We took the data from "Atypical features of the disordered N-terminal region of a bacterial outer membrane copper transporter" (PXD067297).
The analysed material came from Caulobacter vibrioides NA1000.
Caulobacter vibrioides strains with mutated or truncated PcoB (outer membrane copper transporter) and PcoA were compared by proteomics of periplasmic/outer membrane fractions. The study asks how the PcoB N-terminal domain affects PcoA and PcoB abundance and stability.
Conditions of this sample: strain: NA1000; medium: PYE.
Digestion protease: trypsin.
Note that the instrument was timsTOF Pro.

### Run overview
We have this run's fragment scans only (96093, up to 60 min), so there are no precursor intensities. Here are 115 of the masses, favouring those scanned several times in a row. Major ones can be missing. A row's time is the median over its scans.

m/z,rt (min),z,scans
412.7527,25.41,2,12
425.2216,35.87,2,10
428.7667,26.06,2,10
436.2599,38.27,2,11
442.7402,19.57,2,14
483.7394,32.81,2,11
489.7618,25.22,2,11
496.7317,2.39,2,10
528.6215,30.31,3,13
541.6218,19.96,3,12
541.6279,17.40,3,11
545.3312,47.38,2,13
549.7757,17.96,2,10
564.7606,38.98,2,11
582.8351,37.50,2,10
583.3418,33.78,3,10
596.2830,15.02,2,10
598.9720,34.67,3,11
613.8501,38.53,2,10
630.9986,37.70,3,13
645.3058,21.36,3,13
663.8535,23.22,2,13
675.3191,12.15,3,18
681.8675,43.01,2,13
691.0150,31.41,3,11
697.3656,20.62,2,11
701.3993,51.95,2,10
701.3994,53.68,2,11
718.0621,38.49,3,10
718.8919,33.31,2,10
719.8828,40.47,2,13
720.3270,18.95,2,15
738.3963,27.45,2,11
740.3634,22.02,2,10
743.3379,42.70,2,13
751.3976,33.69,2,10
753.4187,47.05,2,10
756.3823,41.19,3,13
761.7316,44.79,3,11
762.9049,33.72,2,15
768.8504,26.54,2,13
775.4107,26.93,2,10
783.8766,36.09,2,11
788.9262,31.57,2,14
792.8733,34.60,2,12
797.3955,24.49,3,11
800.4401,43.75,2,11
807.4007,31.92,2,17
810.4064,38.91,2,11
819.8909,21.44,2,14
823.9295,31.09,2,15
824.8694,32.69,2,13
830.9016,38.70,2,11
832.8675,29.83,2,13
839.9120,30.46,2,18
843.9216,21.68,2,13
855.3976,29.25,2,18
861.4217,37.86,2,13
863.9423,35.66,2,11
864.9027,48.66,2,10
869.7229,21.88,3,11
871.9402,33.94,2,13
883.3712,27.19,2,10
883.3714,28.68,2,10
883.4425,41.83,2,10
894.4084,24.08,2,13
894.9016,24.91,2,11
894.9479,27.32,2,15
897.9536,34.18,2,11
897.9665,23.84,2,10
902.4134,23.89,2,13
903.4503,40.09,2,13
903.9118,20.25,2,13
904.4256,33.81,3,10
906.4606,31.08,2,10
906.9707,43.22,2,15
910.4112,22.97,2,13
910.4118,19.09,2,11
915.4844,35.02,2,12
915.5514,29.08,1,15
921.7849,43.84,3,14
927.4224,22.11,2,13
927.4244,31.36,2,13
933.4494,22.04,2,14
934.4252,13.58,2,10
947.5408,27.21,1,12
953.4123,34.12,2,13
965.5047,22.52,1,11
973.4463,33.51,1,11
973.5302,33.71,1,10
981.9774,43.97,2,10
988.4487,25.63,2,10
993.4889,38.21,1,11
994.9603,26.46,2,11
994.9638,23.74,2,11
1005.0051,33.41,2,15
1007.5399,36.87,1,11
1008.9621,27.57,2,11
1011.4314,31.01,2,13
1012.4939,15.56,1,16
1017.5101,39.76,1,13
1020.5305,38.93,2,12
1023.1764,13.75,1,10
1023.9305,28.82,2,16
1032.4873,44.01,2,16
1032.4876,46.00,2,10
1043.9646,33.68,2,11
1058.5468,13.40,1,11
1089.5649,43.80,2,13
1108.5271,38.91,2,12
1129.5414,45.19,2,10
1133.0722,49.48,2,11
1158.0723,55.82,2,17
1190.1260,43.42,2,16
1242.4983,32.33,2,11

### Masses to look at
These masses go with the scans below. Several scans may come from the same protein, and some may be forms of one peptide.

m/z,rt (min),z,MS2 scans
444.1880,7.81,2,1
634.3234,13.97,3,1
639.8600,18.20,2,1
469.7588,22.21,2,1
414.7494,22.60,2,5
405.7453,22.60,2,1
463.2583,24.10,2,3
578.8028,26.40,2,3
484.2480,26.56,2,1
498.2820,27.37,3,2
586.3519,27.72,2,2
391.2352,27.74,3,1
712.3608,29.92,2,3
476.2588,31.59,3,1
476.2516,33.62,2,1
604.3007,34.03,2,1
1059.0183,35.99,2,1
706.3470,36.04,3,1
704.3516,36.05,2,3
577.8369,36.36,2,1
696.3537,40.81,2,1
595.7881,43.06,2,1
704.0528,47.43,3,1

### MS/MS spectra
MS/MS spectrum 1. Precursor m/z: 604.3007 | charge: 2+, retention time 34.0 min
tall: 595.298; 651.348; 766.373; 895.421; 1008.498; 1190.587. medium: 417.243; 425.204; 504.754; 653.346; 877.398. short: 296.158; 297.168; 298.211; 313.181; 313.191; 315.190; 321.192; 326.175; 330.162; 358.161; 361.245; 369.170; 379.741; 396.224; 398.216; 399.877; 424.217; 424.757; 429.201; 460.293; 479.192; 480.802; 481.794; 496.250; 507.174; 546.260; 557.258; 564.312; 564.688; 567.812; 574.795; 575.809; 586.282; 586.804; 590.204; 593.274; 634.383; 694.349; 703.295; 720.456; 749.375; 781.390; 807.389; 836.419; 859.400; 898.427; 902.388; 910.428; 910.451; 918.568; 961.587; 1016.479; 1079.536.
Rank 1: QALEDSFEIR - confident, 99%
Matched peaks:
b3-NH3+	296.158
b3+	313.191
y5++	326.175
int. LED	358.161
y3+	417.243
b4-H2O+	424.217
b4-NH3+	425.204
int. ALED	429.201
y8++	504.754
b5+	557.258
y4+	564.312
prec-H2O++	595.298
y5+	651.348
y6+	766.373
y7-H2O+	877.398
y7+	895.421
b8-H2O+	902.388
y8+	1008.498
y9+	1079.536

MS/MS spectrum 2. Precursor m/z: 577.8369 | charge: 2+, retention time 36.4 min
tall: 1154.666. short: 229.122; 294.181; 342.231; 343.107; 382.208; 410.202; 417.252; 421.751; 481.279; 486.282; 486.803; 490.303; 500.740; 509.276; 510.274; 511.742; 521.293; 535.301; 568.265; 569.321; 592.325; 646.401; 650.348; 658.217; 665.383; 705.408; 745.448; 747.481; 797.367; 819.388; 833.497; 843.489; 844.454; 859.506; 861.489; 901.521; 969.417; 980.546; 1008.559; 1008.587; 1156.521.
Rank 1: (pyro)-QALNVRPVFK - confident, 99%
Matched peaks:
y2+	294.181
a4+	382.208
b4+	410.202
y7-NH3++	421.751
a5+	481.279
y8++	486.803
y4+	490.303
b5+	509.276
prec-NH3++	569.321
y5+	646.401
a8+	833.497
b8-H2O+	843.489
b8-NH3+	844.454
y7+	859.506
b8+	861.489
b9+	1008.559
prec+	1154.666

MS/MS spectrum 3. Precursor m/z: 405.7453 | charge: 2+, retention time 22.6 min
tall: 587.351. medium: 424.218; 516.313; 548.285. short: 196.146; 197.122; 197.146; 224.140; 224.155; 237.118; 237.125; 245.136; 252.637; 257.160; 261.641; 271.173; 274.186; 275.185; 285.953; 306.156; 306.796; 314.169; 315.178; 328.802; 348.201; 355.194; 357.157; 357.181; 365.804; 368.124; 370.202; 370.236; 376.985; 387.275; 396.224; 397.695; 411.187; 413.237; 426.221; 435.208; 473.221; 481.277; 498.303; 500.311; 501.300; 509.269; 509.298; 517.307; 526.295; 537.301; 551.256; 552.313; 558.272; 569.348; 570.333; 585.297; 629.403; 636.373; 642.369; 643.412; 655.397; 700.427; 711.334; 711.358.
Rank 1: no confident match

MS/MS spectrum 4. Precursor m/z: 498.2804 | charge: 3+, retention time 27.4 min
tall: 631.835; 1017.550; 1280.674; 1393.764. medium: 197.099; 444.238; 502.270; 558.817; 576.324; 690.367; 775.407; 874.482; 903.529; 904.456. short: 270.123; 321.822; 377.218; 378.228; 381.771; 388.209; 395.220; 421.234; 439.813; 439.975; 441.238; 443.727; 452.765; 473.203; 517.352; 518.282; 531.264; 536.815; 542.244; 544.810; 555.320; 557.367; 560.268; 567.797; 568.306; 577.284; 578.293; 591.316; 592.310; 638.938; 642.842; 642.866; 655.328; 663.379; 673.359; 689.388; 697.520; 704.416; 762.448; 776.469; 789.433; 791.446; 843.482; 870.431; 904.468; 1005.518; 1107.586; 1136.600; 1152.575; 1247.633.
Rank 1: VLEGRPHIVDVMK - confident, 99%
Matched peaks:
y3+	377.218
b7++	395.220
y7++	421.234
b5+	555.320
b10++	558.817
y10++	576.324
y5+	591.316
y11-H2O++	631.835
b7+	789.433
y11+	1280.674
y12+	1393.764

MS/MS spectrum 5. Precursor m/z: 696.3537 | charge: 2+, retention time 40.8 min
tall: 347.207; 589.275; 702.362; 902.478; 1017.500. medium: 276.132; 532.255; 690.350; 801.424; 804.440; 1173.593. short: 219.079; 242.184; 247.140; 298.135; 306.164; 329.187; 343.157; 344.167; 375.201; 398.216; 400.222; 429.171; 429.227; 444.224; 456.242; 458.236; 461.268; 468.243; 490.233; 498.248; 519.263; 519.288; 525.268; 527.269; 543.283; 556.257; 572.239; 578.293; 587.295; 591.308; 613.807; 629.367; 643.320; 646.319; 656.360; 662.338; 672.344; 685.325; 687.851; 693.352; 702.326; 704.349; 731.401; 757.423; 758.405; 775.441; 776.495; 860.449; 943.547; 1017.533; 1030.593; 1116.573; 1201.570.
Rank 1: FAGVDTVLGPEMR - confident, 99%
Matched peaks:
b3+	276.132
y2+	306.164
a4+	347.207
b4+	375.201
b5+	490.233
y4+	532.255
y5-NH3+	572.239
y11-H2O++	578.293
y11++	587.295
y5+	589.275
y12-H2O++	613.807
b7-H2O+	672.344
y6-NH3+	685.325
prec-NH3++	687.851
b7+	690.350
y6+	702.362
y7+	801.424
b9+	860.449
y8+	902.478
y9+	1017.500
y10+	1116.573
y11+	1173.593

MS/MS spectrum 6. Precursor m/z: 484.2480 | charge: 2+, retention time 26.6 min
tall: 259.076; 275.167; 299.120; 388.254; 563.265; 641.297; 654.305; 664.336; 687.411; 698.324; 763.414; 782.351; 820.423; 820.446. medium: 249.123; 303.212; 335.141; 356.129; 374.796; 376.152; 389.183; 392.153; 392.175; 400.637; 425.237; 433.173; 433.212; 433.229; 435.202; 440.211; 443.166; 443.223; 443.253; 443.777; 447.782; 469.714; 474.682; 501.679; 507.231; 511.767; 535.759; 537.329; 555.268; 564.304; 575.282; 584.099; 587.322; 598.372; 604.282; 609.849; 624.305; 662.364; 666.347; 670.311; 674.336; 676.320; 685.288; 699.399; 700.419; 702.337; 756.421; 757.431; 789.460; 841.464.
Rank 1: FGVEM(ox)IGAK - confident, 99%
Matched peaks:
y3+	275.167
y4+	388.254
b4+	433.212
y6+	664.336
y8-CH4SO+	756.421
y7+	763.414
y8+	820.423

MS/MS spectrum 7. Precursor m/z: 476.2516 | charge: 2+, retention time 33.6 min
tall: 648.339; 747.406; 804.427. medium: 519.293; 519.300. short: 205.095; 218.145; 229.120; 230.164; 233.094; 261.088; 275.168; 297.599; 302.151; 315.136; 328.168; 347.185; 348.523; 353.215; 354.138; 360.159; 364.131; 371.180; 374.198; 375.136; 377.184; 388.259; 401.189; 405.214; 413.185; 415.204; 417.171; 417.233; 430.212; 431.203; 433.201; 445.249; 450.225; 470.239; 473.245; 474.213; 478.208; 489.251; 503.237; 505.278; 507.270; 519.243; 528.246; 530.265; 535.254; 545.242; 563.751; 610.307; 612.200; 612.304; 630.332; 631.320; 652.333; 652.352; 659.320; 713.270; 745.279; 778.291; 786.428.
Relative to scan 6, the neutral mass is about 15.99 Da lighter. The peaks in common include scan 6's b4+, y3+ and y4+. Moved by the same mass: that scan's y6+ to 648.339, y7+ to 747.406, y8+ to 804.427.
Rank 1: FGVEMIGAK - confident, 99%
Matched peaks:
b2+	205.095
int. EM-CO	233.094
int. EM	261.088
y3+	275.168
int. MIG	302.151
int. VEM	360.159
y4+	388.259
a4+	405.214
b4-H2O+	415.204
b4+	433.201
int. VEMI	473.245
y5+	519.293
y6-H2O+	630.332
y6-NH3+	631.320
y6+	648.339
b6-H2O+	659.320
y7+	747.406
y8-H2O+	786.428
y8+	804.427

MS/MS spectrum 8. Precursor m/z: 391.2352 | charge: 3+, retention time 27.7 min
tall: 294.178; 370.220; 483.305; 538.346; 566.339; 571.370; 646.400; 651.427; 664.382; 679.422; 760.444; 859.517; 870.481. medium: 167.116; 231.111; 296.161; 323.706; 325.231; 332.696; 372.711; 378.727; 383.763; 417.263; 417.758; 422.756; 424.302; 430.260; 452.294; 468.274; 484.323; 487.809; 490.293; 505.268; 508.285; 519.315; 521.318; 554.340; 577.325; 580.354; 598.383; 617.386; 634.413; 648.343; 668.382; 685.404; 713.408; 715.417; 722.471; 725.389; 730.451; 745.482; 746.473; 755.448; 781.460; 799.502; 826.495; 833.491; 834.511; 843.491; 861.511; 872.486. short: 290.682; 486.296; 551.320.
Against scan 2, this peptide measures about 17.02 Da heavier. Shared peaks include that scan's y2+, y4+, y5+ and y7+.
Rank 1: QALNVRPVFK - confident, 98%
Matched peaks:
y2+	294.178
b3-NH3+	296.161
y5++	323.706
b6-H2O++	332.696
int. NVR	370.220
y7++	430.260
int. VRPV	452.294
int. LNVR	483.305
y4+	490.293
b5-H2O+	508.285
y5+	646.400
b6-H2O+	664.382
y6+	745.482
y7+	859.517
b8-NH3+	861.511

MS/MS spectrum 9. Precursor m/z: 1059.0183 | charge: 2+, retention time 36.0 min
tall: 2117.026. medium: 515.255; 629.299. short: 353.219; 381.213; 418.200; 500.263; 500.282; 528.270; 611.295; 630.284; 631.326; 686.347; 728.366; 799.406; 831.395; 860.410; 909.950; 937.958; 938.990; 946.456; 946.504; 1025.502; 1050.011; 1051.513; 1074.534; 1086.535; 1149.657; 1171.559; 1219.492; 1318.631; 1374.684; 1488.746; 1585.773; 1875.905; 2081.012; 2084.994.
Rank 1: EIGVETGGSNVQFAVNPADGR - confident, 99%
Matched peaks:
b4-H2O+	381.213
y4+	418.200
y5+	515.255
b5+	528.270
b6-H2O+	611.295
y6+	629.299
b7+	686.347
y7+	728.366
y8+	799.406
y19++	937.958
y9+	946.456
b11-H2O+	1025.502
prec-H2O++	1050.011
y10+	1074.534
b12+	1171.559
b13+	1318.631
y13+	1374.684
b15+	1488.746
b16-NH3+	1585.773
prec+	2117.026

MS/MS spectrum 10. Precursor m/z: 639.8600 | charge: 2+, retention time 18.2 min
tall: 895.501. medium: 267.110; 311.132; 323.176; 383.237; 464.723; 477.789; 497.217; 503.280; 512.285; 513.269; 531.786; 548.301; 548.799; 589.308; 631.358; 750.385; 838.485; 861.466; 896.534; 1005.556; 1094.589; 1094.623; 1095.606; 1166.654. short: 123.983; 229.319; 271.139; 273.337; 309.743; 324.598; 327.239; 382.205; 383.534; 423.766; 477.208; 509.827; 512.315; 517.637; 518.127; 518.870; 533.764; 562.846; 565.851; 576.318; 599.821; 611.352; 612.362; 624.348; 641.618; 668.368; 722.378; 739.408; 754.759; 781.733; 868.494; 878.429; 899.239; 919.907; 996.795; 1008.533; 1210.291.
Rank 1: LAAQGVQVEHVK - confident, 99%
Matched peaks:
int. AAQ	271.139
y3+	383.237
y9-H2O++	503.280
y4+	512.285
y5+	611.352
prec-NH3++	631.358
b7+	668.368
y6-NH3+	722.378
y6+	739.408
y7+	838.485
y8+	895.501
y9-H2O+	1005.556
y10+	1094.589

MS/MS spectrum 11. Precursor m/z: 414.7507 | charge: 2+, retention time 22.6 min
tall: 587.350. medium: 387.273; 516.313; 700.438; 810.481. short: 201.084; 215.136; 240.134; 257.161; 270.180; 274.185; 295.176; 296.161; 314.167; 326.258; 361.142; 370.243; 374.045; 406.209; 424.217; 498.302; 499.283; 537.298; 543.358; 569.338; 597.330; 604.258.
Rank 1: QIAEIVR - leaning, 65% / QLAELVR - doubtful, 30%
The I/L forms fit the peaks equally well.
Matched peaks (top candidate):
y2-NH3+	257.161
y2+	274.185
b3-H2O+	295.176
b3-NH3+	296.161
y3-NH3+	370.243
y3+	387.273
b4-H2O+	424.217
y4-H2O+	498.302
y4-NH3+	499.283
y4+	516.313
b5-H2O+	537.298
y5-H2O+	569.338
y5+	587.350
y6+	700.438

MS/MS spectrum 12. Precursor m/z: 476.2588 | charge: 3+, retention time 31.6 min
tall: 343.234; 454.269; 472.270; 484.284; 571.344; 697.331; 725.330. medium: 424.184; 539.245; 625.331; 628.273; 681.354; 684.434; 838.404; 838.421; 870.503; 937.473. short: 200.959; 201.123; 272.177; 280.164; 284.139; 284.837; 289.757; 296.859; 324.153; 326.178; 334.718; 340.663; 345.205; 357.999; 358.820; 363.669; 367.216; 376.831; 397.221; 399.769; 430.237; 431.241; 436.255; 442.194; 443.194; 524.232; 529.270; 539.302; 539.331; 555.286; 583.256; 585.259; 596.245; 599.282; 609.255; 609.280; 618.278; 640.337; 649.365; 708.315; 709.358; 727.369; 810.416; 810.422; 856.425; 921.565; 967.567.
Rank 1: ESDKPWIVEPVK - confident, 99%
Matched peaks:
int. PW	284.139
y3+	343.234
int. PWI	397.221
b4-H2O+	442.194
y4-H2O+	454.269
y4+	472.270
y8++	484.284
b5-H2O+	539.245
y9-H2O++	539.331
y5+	571.344
int. PWIVE	625.331
y11++	649.365
y6+	684.434
b6-H2O+	725.330
b7-H2O+	838.404
b7+	856.425
y7+	870.503
b8-H2O+	937.473
y8+	967.567

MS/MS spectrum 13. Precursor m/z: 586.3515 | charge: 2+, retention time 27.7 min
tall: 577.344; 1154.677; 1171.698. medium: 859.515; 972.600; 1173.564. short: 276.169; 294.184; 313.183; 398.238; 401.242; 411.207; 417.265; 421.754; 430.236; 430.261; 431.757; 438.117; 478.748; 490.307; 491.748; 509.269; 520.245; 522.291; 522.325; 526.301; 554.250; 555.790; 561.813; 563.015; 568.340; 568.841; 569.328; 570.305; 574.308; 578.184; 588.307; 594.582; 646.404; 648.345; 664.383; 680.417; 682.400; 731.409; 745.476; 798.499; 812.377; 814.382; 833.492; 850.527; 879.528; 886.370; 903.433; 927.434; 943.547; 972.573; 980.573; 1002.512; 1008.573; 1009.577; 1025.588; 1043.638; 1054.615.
The same neutral mass as scan 8, in a different charge state and at about the same time. Recurring here: scan 8's y2+, y5+, y6+, y7+ and y7++.
Rank 1: QALNVRPVFK - confident, 99%
Matched peaks:
y2-H2O+	276.169
y2+	294.184
b3+	313.183
int. ALNV	398.238
y7-NH3++	421.754
y7++	430.261
y4+	490.307
b5-NH3+	509.269
y9++	522.325
b5+	526.301
prec-H2O++	577.344
y5+	646.404
b6-H2O+	664.383
b6+	682.400
y6+	745.476
y7+	859.515
y8+	972.600
b9-NH3+	1008.573
b9+	1025.588
y9+	1043.638
prec+	1171.698

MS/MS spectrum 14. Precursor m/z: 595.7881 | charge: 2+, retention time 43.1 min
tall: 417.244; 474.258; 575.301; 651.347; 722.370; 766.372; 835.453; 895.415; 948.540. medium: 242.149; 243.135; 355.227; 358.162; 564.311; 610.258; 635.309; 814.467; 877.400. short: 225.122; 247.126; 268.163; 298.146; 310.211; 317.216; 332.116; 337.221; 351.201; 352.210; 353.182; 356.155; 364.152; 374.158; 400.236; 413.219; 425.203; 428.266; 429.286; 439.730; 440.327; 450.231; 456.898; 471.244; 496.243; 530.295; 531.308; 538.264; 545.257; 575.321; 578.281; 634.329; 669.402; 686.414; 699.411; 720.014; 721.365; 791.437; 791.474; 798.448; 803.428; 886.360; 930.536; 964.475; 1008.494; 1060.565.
Relative to scan 1, this peptide measures about 17.03 Da lighter. The peaks in common include that scan's y3+, y4+, y5+, y6+, y7+ and y8+.
Rank 1: (pyro)-QALEDSFEIR - confident, 99%
Matched peaks:
a3+	268.163
int. LED	358.162
int. SFE	364.152
y3+	417.244
b4+	425.203
y8-NH3++	496.243
y4+	564.311
y5-NH3+	634.329
y5+	651.347
y6+	766.372
y7-H2O+	877.400
b8-NH3+	886.360
y7+	895.415
y8+	1008.494
Likely also present: LQLLFTPTEK, charge 2, m/z 595.34; its peaks: b2+ 242.149, y4+ 474.258, y5+ 575.301, y6+ 722.370, y7+ 835.453, y8+ 948.540

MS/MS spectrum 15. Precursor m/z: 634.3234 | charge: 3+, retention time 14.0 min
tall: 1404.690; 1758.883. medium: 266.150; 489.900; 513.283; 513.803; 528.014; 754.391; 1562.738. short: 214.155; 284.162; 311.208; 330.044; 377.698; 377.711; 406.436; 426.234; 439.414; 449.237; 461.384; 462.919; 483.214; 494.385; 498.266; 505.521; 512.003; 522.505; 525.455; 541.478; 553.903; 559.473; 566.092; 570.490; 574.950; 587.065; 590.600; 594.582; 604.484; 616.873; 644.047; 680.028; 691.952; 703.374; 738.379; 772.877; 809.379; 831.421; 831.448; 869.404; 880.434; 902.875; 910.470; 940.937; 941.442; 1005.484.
Rank 1: none found

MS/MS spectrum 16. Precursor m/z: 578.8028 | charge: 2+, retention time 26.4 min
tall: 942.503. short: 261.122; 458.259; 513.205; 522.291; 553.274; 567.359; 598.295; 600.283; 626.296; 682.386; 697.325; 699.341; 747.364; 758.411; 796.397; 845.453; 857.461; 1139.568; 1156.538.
Rank 1: DVPYDHIAVK - fairly confident, 90%
Matched peaks:
int. PY	261.122
y5+	567.359
int. PYDHI	626.296
y6+	682.386
y7+	845.453
y8+	942.503

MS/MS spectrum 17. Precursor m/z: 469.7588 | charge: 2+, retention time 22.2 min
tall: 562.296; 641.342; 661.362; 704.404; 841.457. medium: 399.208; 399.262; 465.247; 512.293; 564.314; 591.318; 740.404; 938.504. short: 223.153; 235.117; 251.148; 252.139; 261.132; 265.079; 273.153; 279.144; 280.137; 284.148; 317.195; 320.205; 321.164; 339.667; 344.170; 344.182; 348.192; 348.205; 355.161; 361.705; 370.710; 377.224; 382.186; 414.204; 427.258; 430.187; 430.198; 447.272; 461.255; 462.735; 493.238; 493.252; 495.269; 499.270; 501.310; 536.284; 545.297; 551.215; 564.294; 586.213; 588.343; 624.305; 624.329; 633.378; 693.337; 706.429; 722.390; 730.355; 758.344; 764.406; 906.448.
Against scan 4, the neutral mass is about 554.32 Da lighter. Recurring here: scan 4's y3+ and y5+. Shifted by that mass: scan 4's b7+ to 235.117 (b2+ here).
Rank 1: PHIVDVMK - confident, 99%
Matched peaks:
b2+	235.117
y2-NH3+	261.132
a3+	320.205
b3+	348.205
y3+	377.224
int. IVDV	427.258
b4+	447.272
prec-NH3++	461.255
int. HIVD	465.247
b5+	562.296
y5+	591.318
b6+	661.362
y6+	704.404
y7+	841.457

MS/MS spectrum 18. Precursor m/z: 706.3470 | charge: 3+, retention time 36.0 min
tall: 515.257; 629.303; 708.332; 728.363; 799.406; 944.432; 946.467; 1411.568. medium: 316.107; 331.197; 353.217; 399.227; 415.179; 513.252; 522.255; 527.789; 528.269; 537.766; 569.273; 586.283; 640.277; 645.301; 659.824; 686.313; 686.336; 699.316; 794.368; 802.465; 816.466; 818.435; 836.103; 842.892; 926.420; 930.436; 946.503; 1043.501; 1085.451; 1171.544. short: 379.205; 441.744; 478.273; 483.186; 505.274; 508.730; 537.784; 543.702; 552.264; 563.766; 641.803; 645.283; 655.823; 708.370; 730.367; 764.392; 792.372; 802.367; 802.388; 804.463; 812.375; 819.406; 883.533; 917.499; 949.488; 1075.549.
Same neutral mass as scan 9, at another charge and at about the same time. Recurring here: that scan's b5+, b7+, b12+, y5+, y7+, y8+ and y9+.
Rank 1: EIGVETGGSNVQFAVNPADGR - confident, 99%
Matched peaks:
b4+	399.227
y5+	515.257
b5+	528.269
y10++	537.766
b6+	629.303
b7+	686.336
y7+	728.363
y8+	799.406
b9-H2O+	812.375
b10-H2O+	926.420
b10+	944.432
y9+	946.467
b11+	1043.501
b12+	1171.544

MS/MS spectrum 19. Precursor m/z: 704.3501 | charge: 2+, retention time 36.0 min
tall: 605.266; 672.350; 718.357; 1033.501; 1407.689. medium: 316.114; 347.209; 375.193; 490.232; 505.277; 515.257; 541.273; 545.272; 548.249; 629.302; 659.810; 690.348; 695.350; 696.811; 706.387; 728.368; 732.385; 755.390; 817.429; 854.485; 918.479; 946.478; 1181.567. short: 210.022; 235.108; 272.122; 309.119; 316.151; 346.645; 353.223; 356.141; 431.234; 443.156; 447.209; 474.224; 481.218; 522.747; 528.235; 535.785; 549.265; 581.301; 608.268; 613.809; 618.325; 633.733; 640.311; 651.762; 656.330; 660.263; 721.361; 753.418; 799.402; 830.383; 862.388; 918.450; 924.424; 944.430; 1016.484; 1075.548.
Relative to scan 5, this peptide measures about 15.99 Da heavier. Shared peaks include that scan's b5+ and b7+. Shifted by that mass: scan 5's y4+ to 548.249, y5+ to 605.266, y6+ to 718.357, y7+ to 817.429, y8+ to 918.479.
Rank 1: FAGVDTVLGPEM(ox)R - confident, 99%
Matched peaks:
int. VDT	316.151
b5+	490.232
y5-CH4SO+	541.273
y4+	548.249
y5+	605.266
prec-CH4SO++	672.350
b7+	690.348
prec-H2O++	695.350
y6+	718.357
y7-H2O+	799.402
y7+	817.429
y8+	918.479
y9-NH3+	1016.484
y9+	1033.501
prec+	1407.689

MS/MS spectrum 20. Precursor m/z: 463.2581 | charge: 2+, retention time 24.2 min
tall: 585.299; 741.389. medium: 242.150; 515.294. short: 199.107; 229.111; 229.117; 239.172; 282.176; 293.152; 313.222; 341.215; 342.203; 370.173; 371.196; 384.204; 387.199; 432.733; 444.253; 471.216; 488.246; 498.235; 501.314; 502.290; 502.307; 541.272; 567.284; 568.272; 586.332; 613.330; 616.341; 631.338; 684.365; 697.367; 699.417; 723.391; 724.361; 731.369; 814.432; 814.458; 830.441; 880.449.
Rank 1: ALGVPTPDR - confident, 99%
Matched peaks:
int. PT	199.107
b3+	242.150
y5++	293.152
a4+	313.222
b4+	341.215
y3-NH3+	370.173
y7++	371.196
y3+	387.199
y4-NH3+	471.216
y4+	488.246
y5-H2O+	567.284
y5-NH3+	568.272
y5+	585.299
y6+	684.365
y7-NH3+	724.361
y7+	741.389

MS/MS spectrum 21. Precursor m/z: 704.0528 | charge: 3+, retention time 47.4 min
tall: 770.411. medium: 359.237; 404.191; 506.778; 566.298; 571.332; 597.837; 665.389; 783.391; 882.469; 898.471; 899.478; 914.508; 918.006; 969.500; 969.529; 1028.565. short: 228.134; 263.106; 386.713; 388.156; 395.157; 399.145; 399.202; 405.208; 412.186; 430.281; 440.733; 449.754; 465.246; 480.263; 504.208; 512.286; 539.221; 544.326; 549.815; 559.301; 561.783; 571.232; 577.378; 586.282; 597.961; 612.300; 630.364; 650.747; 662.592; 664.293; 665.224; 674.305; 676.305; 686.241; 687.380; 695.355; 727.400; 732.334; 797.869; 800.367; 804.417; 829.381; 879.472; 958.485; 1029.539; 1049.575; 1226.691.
Rank 1: FQQLLNGLNIAQPENAIAR - confident, 99%
Matched peaks:
y3+	359.237
b3+	404.191
y4+	430.281
y8-H2O++	440.733
y5+	544.326
b5+	630.364
y7+	770.411
y8+	898.471
y8+ iso1	899.478
b8+	914.508
y17++	918.006
y9+	969.500
b9+	1028.565

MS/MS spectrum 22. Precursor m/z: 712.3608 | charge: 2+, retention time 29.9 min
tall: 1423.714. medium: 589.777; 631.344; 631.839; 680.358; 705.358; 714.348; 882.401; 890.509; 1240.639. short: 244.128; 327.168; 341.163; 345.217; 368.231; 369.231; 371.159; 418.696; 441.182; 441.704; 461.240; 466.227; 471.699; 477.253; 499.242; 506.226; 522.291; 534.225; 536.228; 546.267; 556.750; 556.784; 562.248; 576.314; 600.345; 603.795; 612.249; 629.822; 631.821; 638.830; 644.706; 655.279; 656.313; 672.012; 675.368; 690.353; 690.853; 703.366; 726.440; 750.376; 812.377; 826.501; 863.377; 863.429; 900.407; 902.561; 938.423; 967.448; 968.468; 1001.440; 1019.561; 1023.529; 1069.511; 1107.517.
Rank 1: YPGSEPLLTTAM(ox)K - fairly confident, 90%
Matched peaks:
y4+	466.227
a5+	506.226
b5+	534.225
y6+	680.358
prec-H2O++	703.366
y8+	890.509
y9+	1019.561

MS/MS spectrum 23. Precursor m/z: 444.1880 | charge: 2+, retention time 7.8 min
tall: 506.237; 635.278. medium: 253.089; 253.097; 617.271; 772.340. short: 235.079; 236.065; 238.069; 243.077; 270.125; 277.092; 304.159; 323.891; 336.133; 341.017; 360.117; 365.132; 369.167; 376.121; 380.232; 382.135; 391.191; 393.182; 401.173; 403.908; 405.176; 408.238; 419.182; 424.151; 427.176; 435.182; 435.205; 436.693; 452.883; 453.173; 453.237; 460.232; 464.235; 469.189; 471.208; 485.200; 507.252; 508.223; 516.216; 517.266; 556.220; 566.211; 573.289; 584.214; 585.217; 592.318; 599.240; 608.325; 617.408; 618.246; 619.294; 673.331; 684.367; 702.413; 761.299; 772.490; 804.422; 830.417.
Rank 1: DHEAMER - confident, 99%
Matched peaks:
b2-H2O+	235.079
b2+	253.089
y2+	304.159
b3+	382.135
prec-H2O++	435.182
y3+	435.205
b4+	453.173
int. HEAM	469.189
y4+	506.237
a5+	556.220
b5-H2O+	566.211
b5+	584.214
y5-H2O+	617.271
y5-NH3+	618.246
y5+	635.278
y6+	772.340

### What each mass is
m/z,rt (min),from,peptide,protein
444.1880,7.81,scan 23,DHEAMER,carB
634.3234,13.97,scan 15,not assigned,-
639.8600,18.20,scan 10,LAAQGVQVEHVK,carB
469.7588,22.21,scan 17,PHIVDVMK,carB
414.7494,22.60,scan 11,QIAEIVR (I or L uncertain),carB
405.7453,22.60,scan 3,not assigned,-
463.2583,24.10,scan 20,ALGVPTPDR,carB
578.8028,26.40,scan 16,DVPYDHIAVK,carB
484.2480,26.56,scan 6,FGVEM(ox)IGAK,carB
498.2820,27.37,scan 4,VLEGRPHIVDVMK,carB
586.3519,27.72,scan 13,QALNVRPVFK,carB
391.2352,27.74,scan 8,QALNVRPVFK,carB
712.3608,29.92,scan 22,YPGSEPLLTTAM(ox)K,carB
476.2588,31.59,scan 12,ESDKPWIVEPVK,carB
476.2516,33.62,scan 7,FGVEMIGAK,carB
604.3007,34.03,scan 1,QALEDSFEIR,carB
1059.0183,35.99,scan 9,EIGVETGGSNVQFAVNPADGR,carB
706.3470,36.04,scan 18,EIGVETGGSNVQFAVNPADGR,carB
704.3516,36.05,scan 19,FAGVDTVLGPEM(ox)R,carB
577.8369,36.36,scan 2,(pyro)-QALNVRPVFK,carB
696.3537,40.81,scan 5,FAGVDTVLGPEMR,carB
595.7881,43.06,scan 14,(pyro)-QALEDSFEIR,carB
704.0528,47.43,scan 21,FQQLLNGLNIAQPENAIAR,carB

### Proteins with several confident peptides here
- Scans 1, 2, 4, 5, 6, 7, 8, 9, 10, 11, 12, 13, 14, 16, 17, 18, 19, 20, 21, 22 and 23: 15 peptides of Carbamoyl phosphate synthase large chain (carB, Q9A4D6). These scans cover residues 111-119, 274-294, 367-379, 430-438, 468-474, 520-529, 690-708, 742-748, 898-907, 916-928, 977-988, 1007-1018, 1020-1032 and 1047-1056 of its 1099 residues.